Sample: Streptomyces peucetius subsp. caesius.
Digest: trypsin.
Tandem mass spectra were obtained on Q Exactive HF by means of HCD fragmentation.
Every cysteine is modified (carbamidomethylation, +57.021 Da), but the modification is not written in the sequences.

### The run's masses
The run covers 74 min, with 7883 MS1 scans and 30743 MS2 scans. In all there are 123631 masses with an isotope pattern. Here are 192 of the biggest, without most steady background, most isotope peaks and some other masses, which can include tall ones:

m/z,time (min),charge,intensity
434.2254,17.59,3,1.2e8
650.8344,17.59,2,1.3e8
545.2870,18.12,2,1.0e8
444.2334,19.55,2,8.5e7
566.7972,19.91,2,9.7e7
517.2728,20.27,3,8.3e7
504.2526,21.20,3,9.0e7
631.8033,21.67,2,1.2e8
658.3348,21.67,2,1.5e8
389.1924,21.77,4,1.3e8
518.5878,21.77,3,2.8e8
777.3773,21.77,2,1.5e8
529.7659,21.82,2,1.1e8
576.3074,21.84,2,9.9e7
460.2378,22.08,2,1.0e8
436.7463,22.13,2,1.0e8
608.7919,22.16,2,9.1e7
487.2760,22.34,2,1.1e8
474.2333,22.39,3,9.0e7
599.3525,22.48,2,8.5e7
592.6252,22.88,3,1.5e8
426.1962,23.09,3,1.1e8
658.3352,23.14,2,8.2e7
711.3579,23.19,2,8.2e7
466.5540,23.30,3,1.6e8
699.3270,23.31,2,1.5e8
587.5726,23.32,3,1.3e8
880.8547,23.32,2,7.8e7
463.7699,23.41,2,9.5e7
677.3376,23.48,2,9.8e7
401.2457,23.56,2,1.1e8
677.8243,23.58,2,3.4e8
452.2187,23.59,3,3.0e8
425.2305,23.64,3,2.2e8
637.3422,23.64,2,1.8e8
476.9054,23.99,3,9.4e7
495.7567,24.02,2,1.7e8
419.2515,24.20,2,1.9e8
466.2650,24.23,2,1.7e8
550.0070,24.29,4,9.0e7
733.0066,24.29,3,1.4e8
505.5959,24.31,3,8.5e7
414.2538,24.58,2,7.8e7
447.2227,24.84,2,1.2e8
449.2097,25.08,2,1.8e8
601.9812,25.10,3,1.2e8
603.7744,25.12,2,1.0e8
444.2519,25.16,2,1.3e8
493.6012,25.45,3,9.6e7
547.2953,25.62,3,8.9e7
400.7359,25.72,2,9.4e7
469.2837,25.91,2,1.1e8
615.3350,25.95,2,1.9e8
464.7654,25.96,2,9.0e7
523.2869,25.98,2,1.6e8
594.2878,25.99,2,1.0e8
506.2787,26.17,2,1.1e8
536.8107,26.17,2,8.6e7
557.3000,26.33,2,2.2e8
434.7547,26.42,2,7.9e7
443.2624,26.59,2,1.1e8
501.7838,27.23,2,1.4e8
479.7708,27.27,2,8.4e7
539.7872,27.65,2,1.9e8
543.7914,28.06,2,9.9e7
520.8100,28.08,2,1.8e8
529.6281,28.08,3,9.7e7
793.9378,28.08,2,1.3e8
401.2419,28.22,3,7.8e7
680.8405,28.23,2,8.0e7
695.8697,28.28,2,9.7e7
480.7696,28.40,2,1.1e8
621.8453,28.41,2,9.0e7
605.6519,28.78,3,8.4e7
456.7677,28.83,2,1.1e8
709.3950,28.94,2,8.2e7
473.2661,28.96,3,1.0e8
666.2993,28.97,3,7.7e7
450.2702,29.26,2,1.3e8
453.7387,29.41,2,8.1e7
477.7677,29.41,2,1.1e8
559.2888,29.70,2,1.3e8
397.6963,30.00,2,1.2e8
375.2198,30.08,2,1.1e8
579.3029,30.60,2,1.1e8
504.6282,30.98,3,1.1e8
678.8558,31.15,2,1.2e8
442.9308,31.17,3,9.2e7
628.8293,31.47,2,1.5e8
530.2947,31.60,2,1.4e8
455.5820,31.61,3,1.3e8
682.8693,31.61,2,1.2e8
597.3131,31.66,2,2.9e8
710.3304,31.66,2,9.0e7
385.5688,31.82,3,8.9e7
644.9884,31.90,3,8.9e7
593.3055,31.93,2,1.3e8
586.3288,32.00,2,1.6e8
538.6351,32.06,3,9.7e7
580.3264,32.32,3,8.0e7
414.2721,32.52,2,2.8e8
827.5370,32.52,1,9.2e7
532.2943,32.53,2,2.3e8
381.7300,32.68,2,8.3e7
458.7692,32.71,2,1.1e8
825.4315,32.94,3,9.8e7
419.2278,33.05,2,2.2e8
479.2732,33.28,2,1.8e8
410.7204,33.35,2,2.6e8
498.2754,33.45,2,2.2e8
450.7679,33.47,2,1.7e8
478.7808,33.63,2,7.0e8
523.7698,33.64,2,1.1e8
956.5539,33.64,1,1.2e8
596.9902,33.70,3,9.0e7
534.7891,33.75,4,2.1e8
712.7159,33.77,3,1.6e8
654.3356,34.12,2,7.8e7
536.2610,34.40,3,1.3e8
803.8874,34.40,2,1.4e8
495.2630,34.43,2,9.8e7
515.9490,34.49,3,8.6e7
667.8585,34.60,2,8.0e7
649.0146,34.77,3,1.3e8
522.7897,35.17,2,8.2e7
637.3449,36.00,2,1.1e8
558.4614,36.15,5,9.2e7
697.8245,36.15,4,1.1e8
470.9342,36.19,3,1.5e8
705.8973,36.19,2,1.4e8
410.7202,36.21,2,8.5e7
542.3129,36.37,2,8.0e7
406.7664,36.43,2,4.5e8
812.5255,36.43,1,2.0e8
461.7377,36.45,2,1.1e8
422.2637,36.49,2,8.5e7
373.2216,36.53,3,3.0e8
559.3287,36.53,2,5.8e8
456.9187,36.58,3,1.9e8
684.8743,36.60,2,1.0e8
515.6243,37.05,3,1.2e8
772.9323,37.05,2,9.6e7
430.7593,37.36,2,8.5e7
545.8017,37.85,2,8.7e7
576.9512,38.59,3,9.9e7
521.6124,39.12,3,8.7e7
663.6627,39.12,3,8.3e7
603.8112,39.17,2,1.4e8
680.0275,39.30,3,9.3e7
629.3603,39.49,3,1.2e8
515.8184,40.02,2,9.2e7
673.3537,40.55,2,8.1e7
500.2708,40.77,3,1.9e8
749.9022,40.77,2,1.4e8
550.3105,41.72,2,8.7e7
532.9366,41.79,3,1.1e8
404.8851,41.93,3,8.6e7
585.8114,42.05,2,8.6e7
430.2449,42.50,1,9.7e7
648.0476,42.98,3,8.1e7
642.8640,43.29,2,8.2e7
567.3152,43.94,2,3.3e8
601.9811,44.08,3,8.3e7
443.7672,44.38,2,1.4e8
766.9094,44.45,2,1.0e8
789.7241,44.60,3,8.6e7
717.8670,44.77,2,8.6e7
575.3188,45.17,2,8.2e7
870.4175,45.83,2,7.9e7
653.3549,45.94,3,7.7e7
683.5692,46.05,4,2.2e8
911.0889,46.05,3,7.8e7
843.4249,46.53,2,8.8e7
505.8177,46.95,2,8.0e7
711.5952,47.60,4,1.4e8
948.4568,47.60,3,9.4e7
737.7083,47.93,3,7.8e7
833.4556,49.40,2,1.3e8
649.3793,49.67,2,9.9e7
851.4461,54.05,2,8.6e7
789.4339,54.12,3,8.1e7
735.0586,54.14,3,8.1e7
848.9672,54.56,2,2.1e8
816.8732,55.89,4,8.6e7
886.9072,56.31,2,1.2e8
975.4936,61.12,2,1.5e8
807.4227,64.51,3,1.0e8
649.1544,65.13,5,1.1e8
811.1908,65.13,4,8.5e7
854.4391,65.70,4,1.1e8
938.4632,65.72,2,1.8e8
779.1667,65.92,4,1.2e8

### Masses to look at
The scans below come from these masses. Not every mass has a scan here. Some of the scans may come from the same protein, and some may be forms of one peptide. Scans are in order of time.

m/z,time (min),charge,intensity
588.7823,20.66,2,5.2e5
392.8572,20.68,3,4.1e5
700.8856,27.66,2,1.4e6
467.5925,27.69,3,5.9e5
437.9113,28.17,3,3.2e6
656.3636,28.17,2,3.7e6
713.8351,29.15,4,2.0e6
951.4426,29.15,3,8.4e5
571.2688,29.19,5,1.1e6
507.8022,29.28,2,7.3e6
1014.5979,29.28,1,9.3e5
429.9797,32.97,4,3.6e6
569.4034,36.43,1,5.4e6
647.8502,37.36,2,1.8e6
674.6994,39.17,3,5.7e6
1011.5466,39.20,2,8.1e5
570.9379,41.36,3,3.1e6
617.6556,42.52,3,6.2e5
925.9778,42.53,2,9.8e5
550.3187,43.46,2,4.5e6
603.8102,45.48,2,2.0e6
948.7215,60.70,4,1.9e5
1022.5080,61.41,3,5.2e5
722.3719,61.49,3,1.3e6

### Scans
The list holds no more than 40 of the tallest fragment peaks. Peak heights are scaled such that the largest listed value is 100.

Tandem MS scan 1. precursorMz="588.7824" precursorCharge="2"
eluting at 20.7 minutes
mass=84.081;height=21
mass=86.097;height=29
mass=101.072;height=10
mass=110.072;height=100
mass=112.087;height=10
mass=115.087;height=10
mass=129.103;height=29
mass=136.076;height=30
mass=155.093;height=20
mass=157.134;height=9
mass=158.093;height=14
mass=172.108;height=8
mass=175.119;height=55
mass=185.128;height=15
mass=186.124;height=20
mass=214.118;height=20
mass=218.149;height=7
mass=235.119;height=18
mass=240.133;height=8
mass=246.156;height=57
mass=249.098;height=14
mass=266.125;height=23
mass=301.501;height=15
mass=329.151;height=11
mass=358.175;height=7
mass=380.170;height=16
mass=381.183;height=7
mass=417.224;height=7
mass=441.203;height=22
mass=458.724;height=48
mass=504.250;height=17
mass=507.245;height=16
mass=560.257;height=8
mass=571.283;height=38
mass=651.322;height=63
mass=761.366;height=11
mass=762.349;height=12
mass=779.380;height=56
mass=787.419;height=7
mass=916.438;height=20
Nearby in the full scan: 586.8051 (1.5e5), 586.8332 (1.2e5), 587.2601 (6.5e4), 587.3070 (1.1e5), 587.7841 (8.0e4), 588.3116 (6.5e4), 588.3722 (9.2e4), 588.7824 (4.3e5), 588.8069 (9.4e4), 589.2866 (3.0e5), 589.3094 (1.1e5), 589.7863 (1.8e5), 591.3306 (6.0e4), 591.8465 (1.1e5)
ID: YPHQFSGGQR (confidence 0.99)
Protein: Dipeptide ABC transporter ATP-binding protein (OGH68_23890, A0ABY6IE24)
Ion assignments: H immonium (110.072), y6 (651.322), y7 (779.380), y1 (175.119), y8^2 (458.724), Y immonium (136.076), int HQ (266.125), y8 (916.438), int PH (235.119), y5 (504.250), y9^2 (507.245), b3-H2O (380.170), y1-NH3 (158.093), y7-NH3 (762.349), y7-H2O (761.366), Q immonium (101.072), R-NH3 immonium (112.087), y4 (417.224)

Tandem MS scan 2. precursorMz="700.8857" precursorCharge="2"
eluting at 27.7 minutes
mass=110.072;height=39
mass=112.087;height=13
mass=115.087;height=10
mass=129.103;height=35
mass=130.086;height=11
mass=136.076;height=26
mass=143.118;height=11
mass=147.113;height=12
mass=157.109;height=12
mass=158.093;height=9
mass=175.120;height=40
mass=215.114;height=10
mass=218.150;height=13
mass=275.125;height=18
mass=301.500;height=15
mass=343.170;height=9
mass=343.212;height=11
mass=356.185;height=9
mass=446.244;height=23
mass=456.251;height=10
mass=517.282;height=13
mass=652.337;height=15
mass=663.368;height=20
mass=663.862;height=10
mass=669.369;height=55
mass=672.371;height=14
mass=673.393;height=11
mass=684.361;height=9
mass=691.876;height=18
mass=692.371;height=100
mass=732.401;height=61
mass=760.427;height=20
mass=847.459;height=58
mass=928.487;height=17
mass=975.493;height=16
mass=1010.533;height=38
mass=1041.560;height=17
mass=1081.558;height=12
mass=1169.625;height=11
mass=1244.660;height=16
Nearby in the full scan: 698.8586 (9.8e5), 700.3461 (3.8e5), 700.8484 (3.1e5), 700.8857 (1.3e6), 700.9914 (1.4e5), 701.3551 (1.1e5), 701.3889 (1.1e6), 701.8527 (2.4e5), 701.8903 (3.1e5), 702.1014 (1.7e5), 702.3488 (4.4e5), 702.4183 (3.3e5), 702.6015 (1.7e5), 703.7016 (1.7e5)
ID: RGVLQDTTGIQRG (confidence 0.99)
Protein: DUF5336 domain-containing protein (OGH68_10200, A0ABY6I4C0)
Ion assignments: p-NH3^2 (692.371), y7 (732.401), b6 (669.369), b12^2 (663.368), p-H2O^2 (691.876), b9 (928.487), y9 (975.493), y12 (1244.660), b6-NH3 (652.337), R-NH3 immonium (112.087), b11 (1169.625), y2-NH3 (215.114), y3-NH3 (343.170)
Probable co-eluting peptide: GSSSAYSSNTALVR (2+), giving y1 (175.120), y7 (760.427), y8 (847.459), y9 (1010.533), y10 (1081.558)

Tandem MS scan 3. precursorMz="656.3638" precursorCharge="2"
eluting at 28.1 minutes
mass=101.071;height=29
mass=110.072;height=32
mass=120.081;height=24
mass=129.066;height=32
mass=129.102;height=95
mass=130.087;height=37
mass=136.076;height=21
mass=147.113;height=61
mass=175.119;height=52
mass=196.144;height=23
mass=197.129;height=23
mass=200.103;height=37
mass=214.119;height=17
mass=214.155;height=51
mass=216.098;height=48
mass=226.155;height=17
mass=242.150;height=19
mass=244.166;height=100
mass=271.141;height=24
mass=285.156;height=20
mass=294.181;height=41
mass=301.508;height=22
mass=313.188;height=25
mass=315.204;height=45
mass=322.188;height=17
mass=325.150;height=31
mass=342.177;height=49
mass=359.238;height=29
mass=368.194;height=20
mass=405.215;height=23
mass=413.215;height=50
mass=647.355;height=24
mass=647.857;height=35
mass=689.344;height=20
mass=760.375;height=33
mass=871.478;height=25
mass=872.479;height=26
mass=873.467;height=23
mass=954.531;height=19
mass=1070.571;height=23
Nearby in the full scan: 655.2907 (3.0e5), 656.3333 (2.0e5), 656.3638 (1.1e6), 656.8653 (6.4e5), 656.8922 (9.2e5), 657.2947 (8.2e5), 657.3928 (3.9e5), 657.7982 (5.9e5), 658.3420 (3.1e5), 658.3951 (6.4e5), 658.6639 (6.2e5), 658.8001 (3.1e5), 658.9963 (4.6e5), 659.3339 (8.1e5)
ID: QIAQHQAIQFK (confidence 0.99)
Ion assignments: y1-H2O (129.102), y1 (147.113), a2 (214.155), y2 (294.181), int AQ (200.103), y1-NH3 (130.087), p-H2O^2 M+1 (647.857), b7-NH3 (760.375), H immonium (110.072), a1 (101.071), b8-H2O (872.479), b3 (313.188), y7 (871.478), p-H2O^2 (647.355), F immonium (120.081), b8-NH3 (873.467), y9 (1070.571), y3-NH3 (405.215), b6-NH3 (689.344), b2 (242.150)

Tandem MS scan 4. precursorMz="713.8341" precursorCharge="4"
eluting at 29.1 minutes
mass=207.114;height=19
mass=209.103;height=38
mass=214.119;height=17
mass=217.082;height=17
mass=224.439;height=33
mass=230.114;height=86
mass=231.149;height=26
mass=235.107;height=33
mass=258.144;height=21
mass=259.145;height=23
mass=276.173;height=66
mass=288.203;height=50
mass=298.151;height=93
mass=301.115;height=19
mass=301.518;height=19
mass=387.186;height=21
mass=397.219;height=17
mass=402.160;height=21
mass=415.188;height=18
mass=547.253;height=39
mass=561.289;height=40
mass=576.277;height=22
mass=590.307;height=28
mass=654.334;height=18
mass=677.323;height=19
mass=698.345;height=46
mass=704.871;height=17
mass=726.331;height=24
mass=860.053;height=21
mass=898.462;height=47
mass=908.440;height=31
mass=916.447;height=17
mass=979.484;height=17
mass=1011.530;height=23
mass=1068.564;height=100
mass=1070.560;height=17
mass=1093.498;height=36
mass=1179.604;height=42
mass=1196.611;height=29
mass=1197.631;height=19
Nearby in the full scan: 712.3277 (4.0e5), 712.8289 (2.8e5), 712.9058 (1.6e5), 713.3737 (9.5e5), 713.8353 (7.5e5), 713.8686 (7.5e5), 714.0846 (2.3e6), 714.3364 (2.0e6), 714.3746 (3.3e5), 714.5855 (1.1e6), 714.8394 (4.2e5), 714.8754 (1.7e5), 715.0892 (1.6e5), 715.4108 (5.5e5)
ID: FKGQDTPAAHESACHFAEEKDVVHAA (confidence 0.60); else another sequence or form (confidence 0.40)
Protein: Dipeptide ABC transporter ATP-binding protein (OGH68_23890, A0ABY6IE24), if the peptide is right
Ion assignments: y3 (298.151), b2 (276.173), b2-NH3 (259.145), b5 (576.277), int EEK (387.186), int GQDT (402.160), b6 (677.323), int GQD (301.115), y4 (397.219), y9-H2O (979.484), b9 (916.447)

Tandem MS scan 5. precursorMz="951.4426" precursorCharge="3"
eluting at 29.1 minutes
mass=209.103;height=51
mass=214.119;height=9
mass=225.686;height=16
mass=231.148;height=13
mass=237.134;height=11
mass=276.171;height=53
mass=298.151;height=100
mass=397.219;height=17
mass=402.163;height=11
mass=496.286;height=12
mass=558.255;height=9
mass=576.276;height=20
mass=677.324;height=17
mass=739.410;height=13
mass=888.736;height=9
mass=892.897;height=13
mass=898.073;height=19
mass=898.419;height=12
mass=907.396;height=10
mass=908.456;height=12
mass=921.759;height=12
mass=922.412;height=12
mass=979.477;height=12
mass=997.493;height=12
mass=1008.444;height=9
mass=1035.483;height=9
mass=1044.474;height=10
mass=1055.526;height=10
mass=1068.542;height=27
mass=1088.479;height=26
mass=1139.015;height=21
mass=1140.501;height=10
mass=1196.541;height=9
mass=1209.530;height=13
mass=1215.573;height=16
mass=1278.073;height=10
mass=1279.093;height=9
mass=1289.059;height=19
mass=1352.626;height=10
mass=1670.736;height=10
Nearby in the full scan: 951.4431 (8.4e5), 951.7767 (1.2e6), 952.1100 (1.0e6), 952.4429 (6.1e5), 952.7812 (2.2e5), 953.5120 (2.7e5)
ID: FKGQDTPAAHESACHFAEEKDVVHAA (confidence 0.90)
Protein: Dipeptide ABC transporter ATP-binding protein (OGH68_23890, A0ABY6IE24)
Ion assignments: y3 (298.151), b2 (276.171), int AH (209.103), y10 (1068.542), y20^2 (1088.479), y21^2 (1139.015), b5 (576.276), y24^2 (1289.059), y4 (397.219), b6 (677.324), b16^2 (892.897), y7 (739.410), y9-H2O (979.477), y5 (496.286), y9 (997.493), int VH (237.134), int GQDT (402.163), b23^2 (1278.073), y15 (1670.736), y22^2 (1196.541), b10-H2O (1035.483)

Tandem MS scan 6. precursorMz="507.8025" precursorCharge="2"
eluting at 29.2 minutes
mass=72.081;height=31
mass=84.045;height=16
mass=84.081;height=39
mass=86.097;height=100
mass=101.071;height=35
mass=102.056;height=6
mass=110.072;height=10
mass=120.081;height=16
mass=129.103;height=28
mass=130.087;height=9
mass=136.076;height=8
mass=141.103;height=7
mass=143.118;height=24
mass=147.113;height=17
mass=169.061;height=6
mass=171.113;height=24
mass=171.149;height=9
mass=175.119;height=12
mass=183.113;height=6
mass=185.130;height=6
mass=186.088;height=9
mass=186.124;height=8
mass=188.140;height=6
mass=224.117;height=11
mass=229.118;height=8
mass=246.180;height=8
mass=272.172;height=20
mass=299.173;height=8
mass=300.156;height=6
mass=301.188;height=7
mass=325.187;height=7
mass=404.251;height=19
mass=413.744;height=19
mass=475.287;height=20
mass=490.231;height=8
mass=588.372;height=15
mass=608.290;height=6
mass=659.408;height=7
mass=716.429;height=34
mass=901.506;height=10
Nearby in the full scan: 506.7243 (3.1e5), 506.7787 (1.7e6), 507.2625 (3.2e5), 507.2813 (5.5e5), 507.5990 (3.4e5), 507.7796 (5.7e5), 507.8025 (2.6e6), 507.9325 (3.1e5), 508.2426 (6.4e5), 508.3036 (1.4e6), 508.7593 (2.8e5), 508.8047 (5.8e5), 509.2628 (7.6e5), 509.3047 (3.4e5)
ID: LGQGALAGTVK (confidence 0.99)
Ion assignments: L/I immonium (86.097), K-NH3 immonium (84.081), Q immonium (101.071), y8 (716.429), V immonium (72.081), y1-H2O (129.103), a2 (143.118), b2 (171.113), y5 (475.287), y9-H2O^2 (413.744), y4 (404.251), y1 (147.113), Q-NH3 immonium (84.045), y6 (588.372), y10 (901.506), int GQ (186.088), y1-NH3 (130.087), y2 (246.180), b3 (299.173), y7 (659.408), int AL (185.130)

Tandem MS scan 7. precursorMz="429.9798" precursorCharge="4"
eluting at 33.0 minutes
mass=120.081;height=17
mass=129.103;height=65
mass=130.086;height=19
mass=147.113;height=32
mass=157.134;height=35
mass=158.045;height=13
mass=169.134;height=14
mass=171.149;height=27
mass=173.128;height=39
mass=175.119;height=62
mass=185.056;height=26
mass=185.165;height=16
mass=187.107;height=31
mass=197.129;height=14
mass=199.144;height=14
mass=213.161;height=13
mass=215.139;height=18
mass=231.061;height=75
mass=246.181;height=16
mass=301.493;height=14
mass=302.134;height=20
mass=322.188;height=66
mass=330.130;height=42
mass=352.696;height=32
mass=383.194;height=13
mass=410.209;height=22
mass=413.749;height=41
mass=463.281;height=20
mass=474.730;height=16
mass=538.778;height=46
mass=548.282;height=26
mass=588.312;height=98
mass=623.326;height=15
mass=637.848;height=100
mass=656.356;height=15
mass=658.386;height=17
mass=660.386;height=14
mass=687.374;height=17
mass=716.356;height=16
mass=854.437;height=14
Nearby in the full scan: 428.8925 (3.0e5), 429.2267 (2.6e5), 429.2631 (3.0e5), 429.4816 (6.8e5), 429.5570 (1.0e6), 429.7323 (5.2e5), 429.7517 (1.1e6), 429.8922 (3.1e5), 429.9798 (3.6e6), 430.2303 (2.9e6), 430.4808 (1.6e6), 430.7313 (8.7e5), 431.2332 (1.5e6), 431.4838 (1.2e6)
ID: unidentified

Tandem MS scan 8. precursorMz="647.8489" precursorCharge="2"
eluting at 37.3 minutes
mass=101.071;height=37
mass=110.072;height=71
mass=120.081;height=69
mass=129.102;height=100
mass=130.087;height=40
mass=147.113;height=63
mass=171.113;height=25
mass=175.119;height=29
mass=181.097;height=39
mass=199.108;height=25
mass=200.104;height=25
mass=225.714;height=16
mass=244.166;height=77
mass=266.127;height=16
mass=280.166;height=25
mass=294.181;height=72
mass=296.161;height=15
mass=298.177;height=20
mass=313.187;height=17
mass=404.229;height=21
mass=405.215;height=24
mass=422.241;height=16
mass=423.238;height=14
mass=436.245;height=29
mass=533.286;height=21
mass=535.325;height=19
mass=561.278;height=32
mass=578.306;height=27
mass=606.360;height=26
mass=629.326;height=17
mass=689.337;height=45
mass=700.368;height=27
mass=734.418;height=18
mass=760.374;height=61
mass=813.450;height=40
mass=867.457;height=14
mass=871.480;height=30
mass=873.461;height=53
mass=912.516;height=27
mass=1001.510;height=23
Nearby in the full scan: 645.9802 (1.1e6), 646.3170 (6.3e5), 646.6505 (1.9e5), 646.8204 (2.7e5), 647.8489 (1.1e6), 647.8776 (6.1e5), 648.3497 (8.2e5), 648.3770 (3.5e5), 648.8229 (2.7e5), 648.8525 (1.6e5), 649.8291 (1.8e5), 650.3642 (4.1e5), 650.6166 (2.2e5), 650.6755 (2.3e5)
Relative to scan 3, this peptide measures about 17.03 Da lighter. Shared peaks include scan 3's y1, y2 and y7. Moved by the same mass: scan 3's b3 to 296.161.
ID: [Gln->pyro-Glu]-QIAQHQAIQFK (confidence 0.99)
Ion assignments: y1-H2O (129.102), y2 (294.181), H immonium (110.072), F immonium (120.081), y1 (147.113), b7 (760.374), b8 (873.461), b6 (689.337), y1-NH3 (130.087), Q immonium (101.071), b5 (561.278), y7 (871.480), y7^2 (436.245), y5 (606.360), int AQ (200.104), y3-NH3 (405.215), b9 (1001.510), y3-H2O (404.229), a5 (533.286), y4 (535.325), y6 (734.418), int IAQ (313.187), y3 (422.241), int QH (266.127), b3 (296.161)

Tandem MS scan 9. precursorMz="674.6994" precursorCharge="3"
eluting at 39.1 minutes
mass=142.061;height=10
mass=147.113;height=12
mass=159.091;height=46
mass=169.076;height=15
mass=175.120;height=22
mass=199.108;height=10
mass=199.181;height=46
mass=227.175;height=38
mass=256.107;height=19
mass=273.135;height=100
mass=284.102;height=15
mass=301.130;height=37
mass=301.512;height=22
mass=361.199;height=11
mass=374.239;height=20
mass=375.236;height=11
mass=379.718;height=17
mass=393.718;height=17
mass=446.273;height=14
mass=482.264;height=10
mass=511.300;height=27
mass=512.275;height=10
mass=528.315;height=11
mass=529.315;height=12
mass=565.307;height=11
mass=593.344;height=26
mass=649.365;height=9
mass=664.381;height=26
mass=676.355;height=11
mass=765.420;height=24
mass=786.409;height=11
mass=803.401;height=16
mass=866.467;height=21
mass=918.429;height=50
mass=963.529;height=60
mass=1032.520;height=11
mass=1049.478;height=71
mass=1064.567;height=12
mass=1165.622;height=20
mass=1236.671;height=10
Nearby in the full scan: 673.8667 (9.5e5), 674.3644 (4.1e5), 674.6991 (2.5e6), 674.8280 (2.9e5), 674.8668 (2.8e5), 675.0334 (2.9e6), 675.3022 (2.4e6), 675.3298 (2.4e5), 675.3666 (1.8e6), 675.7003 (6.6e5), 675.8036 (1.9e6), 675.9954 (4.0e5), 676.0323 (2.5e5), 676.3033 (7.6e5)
ID: ILVHDAHATTPTTAFALSR (confidence 0.99)
Ion assignments: y9 (963.529), a2 (199.181), b2 (227.175), y5 (593.344), y6 (664.381), y7 (765.420), y1 (175.120), y8 (866.467), y11 (1165.622), b7^2 (393.718), y4 (446.273), y10 (1064.567), y3 (375.236), y9^2 (482.264), y12 (1236.671), b6 (649.365)

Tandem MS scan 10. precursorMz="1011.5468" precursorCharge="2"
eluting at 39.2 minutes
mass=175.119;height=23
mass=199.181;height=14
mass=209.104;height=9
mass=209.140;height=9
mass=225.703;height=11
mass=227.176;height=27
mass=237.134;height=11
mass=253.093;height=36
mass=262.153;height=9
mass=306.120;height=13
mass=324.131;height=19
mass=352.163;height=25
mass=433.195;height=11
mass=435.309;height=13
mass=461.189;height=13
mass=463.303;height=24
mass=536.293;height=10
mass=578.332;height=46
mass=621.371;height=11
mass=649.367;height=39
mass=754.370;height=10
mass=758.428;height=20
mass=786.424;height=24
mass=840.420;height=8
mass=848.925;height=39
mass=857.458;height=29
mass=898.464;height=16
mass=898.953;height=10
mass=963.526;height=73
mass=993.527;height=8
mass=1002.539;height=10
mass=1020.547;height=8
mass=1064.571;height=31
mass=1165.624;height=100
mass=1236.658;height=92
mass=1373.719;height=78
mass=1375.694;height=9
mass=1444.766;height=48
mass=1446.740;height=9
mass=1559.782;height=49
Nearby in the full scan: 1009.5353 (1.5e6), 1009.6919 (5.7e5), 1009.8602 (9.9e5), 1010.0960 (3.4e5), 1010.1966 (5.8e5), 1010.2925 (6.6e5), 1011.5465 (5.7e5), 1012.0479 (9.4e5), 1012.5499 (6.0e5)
The same neutral mass as scan 9, in a different charge state and at about the same time. The peaks in common include that scan's b2, b6, y1, y9, y10, y11 and y12.
ID: ILVHDAHATTPTTAFALSR (confidence 0.99)
Ion assignments: y11 (1165.624), y12 (1236.658), y13 (1373.719), y9 (963.526), y15 (1559.782), y14 (1444.766), b5 (578.332), y16^2 (848.925), b6 (649.367), int HD (253.093), y10 (1064.571), b8 (857.458), b2 (227.176), int VHD (352.163), b4 (463.303), b7 (786.424), y1 (175.119), a7 (758.428), int HDA (324.131), y17^2 (898.464), a2 (199.181), int HDAH (461.189), a4 (435.309), int VH (237.134), a6 (621.371), p-H2O^2 (1002.539), y2 (262.153), int AH (209.104), int VH-CO (209.140), y16-NH3^2 (840.420)

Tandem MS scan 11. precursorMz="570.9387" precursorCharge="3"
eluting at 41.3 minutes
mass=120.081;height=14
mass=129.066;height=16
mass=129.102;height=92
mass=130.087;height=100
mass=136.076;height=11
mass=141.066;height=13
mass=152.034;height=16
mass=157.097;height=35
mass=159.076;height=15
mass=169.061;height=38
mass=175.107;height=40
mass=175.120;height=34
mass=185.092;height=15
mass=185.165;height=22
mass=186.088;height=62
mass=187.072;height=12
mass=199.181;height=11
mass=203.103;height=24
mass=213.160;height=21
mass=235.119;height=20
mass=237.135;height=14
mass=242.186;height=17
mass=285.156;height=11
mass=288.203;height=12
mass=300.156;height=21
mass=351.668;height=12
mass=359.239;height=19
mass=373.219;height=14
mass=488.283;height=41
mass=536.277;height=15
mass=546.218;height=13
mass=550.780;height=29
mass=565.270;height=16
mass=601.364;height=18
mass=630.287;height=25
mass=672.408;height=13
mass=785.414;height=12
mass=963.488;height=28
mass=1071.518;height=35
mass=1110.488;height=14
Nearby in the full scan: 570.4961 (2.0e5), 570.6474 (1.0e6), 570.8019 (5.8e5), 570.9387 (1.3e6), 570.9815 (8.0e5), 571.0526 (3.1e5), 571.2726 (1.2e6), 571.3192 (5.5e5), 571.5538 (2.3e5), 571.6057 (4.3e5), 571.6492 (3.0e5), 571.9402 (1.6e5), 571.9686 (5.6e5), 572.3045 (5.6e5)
ID: TTGEIVHVDGGVHMMGA (confidence 0.60); else another sequence or form (confidence 0.40)
Protein: Enoyl-[acyl-carrier-protein] reductase [NADH] (fabI, A0ABY6IGC1), if the peptide is right
Ion assignments: a2 (175.107), b2 (203.103), y2-H2O (129.066), p-NH3^3 (565.270), b2-H2O (185.092), y11 (1110.488), y5 (546.218)

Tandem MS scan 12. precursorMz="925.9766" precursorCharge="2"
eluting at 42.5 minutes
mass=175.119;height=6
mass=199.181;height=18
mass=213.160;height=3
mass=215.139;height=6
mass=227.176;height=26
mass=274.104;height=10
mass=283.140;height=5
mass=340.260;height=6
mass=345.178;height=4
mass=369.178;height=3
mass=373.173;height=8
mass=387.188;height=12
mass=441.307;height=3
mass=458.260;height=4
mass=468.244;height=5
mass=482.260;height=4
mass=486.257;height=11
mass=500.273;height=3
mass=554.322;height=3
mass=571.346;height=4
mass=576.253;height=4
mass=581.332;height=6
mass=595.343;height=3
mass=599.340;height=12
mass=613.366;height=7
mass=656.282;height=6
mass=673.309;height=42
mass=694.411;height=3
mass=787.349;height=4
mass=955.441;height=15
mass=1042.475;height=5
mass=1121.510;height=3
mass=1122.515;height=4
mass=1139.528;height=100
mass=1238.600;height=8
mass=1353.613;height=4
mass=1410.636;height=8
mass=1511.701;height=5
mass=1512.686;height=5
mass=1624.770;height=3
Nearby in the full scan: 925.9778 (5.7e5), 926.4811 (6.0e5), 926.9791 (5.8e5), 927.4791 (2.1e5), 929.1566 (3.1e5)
ID: IILTGDVPSPANPPSGCR (confidence 0.99)
Protein: Dipeptide ABC transporter ATP-binding protein (OGH68_23890, A0ABY6IE24)
Ion assignments: y11 (1139.528), y6 (673.309), b2 (227.176), a2 (199.181), y9 (955.441), int LTGD (387.188), int TGD (274.104), y12 (1238.600), y14 (1410.636), int TGDV (373.173), b6 (613.366), b3 (340.260), y6-NH3 (656.282), y1 (175.119), int LT (215.139), y15 (1511.701), y10 (1042.475), int PAN (283.140), y11-NH3 (1122.515), y13 (1353.613), y7 (787.349), y5 (576.253), int GDVP (369.178), b7-H2O (694.411), y16 (1624.770), y11-H2O (1121.510), b6-H2O (595.343), b4 (441.307)

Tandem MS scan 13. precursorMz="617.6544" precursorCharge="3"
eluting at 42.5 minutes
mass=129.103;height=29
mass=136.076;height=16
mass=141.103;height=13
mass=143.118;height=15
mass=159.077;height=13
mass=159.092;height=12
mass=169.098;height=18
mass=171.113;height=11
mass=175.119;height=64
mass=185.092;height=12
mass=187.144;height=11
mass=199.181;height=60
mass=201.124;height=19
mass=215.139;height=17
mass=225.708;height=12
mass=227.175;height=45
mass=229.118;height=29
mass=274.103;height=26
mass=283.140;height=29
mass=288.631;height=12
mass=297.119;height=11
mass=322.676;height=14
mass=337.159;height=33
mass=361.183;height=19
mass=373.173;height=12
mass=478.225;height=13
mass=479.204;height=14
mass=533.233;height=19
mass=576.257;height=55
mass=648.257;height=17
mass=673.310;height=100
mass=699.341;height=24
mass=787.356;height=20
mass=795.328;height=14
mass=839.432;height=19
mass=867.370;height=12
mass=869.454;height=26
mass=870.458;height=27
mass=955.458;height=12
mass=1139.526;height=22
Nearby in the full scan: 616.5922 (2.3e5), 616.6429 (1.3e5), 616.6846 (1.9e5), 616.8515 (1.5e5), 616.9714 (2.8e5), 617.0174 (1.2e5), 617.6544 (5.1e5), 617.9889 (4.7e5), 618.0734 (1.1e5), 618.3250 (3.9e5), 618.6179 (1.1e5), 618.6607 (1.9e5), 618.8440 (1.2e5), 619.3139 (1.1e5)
Same neutral mass as scan 12, at another charge and at about the same time. Recurring here: scan 12's b2, y1, y5, y6, y7 and y11.
ID: IILTGDVPSPANPPSGCR (confidence 0.90)
Protein: Dipeptide ABC transporter ATP-binding protein (OGH68_23890, A0ABY6IE24)
Ion assignments: y6 (673.310), y1 (175.119), a2 (199.181), y5 (576.257), b2 (227.175), y6^2 (337.159), int PAN (283.140), int TGD (274.103), y11 (1139.526), y7 (787.356), int PA (169.098), int LT (215.139), y4 (479.204), int TG (159.077), int PA-CO (141.103), y9^2 (478.225), int TGDV (373.173), y5^2 (288.631), int PS (185.092), int LT-CO (187.144)
Probable co-eluting peptide: VRAEGADLGLAFDGDADR (3+), giving y3 (361.183), y5 (533.233), y6 (648.257), b7 (699.341), y7 (795.328), b9 (869.454)

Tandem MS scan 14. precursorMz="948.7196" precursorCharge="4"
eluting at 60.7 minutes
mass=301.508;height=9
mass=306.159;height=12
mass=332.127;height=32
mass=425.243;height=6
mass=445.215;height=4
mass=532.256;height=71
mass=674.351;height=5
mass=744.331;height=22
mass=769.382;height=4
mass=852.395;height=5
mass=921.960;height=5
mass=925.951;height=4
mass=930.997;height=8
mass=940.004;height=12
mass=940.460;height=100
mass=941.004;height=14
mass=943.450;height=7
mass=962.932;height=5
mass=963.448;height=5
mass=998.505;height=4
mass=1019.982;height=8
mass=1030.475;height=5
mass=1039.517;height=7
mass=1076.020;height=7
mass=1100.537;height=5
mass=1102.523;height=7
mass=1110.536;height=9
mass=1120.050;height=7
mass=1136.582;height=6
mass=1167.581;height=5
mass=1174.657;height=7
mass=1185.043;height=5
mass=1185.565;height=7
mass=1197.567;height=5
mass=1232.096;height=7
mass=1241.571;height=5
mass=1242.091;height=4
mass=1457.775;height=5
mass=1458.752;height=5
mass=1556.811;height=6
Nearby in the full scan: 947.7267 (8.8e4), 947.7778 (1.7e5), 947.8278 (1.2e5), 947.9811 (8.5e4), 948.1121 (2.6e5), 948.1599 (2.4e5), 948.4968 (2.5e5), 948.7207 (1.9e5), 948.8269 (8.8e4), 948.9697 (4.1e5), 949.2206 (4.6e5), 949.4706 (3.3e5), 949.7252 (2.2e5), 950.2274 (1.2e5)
ID: MAEIGTDVQIYDHPTHPYTQALLSAVPVPDPEMR (confidence 0.90)
Protein: Dipeptide ABC transporter ATP-binding protein (OGH68_23890, A0ABY6IE24)
Ion assignments: y8 (940.460), y4 (532.256), b3 (332.127), y6 (744.331), y2 (306.159), y9 (1039.517), b21^2 (1185.043), b22^2 (1241.571), int PYTQAL (674.351), b4 (445.215)

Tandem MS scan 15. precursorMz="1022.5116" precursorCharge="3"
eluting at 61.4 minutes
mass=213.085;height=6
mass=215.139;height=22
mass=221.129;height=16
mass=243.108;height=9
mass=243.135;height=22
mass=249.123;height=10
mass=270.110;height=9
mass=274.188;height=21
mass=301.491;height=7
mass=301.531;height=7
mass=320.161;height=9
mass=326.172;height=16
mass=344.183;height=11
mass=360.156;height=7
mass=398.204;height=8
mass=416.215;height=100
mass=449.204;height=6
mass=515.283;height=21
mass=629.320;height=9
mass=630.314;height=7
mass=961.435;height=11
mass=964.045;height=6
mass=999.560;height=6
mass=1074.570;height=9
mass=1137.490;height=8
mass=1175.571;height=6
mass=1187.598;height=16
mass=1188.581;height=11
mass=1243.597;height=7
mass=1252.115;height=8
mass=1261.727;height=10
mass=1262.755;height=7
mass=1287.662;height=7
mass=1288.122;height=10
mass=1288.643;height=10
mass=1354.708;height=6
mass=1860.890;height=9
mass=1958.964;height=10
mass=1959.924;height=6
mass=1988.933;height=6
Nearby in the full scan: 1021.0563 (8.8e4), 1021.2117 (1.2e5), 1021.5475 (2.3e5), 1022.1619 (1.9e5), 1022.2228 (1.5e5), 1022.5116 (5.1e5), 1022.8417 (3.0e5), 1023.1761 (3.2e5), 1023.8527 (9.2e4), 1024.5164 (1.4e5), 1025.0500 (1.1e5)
ID: not identified

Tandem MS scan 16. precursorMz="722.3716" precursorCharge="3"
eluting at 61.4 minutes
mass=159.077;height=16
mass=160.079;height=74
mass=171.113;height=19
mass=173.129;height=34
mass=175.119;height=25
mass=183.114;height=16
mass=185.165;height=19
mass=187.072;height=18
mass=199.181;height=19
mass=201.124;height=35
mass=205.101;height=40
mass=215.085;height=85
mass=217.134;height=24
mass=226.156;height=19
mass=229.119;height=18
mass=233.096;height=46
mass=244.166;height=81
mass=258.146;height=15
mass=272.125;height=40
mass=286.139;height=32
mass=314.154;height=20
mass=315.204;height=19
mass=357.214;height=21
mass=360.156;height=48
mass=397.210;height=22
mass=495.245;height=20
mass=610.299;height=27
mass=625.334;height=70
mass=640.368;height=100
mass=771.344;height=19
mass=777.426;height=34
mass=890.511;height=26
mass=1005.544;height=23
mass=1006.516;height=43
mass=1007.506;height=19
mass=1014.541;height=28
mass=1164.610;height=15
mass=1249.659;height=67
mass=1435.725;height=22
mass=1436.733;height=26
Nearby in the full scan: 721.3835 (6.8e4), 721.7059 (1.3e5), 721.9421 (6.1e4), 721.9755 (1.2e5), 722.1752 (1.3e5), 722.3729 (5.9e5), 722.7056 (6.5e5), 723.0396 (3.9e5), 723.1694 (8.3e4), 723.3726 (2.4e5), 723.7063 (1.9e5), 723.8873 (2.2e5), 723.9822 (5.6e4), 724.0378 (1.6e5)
ID: MTVGDIIGEPFDIHPEVAPK (confidence 0.90)
Protein: Dipeptide ABC transporter ATP-binding protein (OGH68_23890, A0ABY6IE24)
Ion assignments: y6 (640.368), b2-H2O (215.085), y2 (244.166), y11^2 (625.334), y11 (1249.659), int PFD (360.156), b2 (233.096), int VGD (272.125), a2 (205.101), int TV (201.124), y7 (777.426), int TV-CO (173.129), int GDI (286.139), int PFDIH (610.299), y13 M+1 (1436.733), y8 (890.511), y9 (1005.544), int IGEP (397.210), y13 (1435.725), b3-H2O (314.154), y2-H2O (226.156), y3 (315.204), int IG (171.113), int DI (229.119), int GE (187.072), int TV-H2O (183.114), int GE-CO (159.077), int TVG (258.146)

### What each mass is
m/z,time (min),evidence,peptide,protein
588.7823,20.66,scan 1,YPHQFSGGQR,Dipeptide ABC transporter ATP-binding protein (A0ABY6IE24)
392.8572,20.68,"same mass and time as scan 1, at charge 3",YPHQFSGGQR,Dipeptide ABC transporter ATP-binding protein (A0ABY6IE24)
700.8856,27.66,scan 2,RGVLQDTTGIQRG,DUF5336 domain-containing protein (A0ABY6I4C0)
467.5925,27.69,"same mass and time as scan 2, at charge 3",RGVLQDTTGIQRG,DUF5336 domain-containing protein (A0ABY6I4C0)
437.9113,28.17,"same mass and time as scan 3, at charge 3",QIAQHQAIQFK,-
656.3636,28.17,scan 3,QIAQHQAIQFK,-
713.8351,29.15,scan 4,FKGQDTPAAHESACHFAEEKDVVHAA (uncertain),"Dipeptide ABC transporter ATP-binding protein (A0ABY6IE24), if the peptide is right"
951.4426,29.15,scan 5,FKGQDTPAAHESACHFAEEKDVVHAA,Dipeptide ABC transporter ATP-binding protein (A0ABY6IE24)
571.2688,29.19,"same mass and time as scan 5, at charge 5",FKGQDTPAAHESACHFAEEKDVVHAA,Dipeptide ABC transporter ATP-binding protein (A0ABY6IE24)
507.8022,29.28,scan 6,LGQGALAGTVK,-
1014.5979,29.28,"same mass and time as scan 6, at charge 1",LGQGALAGTVK,-
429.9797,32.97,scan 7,unlabelled,-
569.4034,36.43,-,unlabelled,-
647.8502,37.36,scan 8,[Gln->pyro-Glu]-QIAQHQAIQFK,-
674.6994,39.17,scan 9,ILVHDAHATTPTTAFALSR,-
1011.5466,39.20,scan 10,ILVHDAHATTPTTAFALSR,-
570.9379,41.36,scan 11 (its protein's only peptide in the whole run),TTGEIVHVDGGVHMMGA (uncertain),"fabI, if the peptide is right (rests on one peptide)"
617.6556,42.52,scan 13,IILTGDVPSPANPPSGCR,Dipeptide ABC transporter ATP-binding protein (A0ABY6IE24)
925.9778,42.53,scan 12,IILTGDVPSPANPPSGCR,Dipeptide ABC transporter ATP-binding protein (A0ABY6IE24)
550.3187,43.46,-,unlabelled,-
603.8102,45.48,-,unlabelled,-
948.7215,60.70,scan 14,MAEIGTDVQIYDHPTHPYTQALLSAVPVPDPEMR,Dipeptide ABC transporter ATP-binding protein (A0ABY6IE24)
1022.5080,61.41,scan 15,unlabelled,-
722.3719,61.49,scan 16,MTVGDIIGEPFDIHPEVAPK,Dipeptide ABC transporter ATP-binding protein (A0ABY6IE24)

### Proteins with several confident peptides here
- Scans 1, 5, 12, 13, 14 and 16: 5 peptides of Dipeptide ABC transporter ATP-binding protein (OGH68_23890, A0ABY6IE24). These scans cover residues 151-170, 194-203, 276-309, 315-332 and 357-382 of its 382 residues. Scan 4 may belong here too.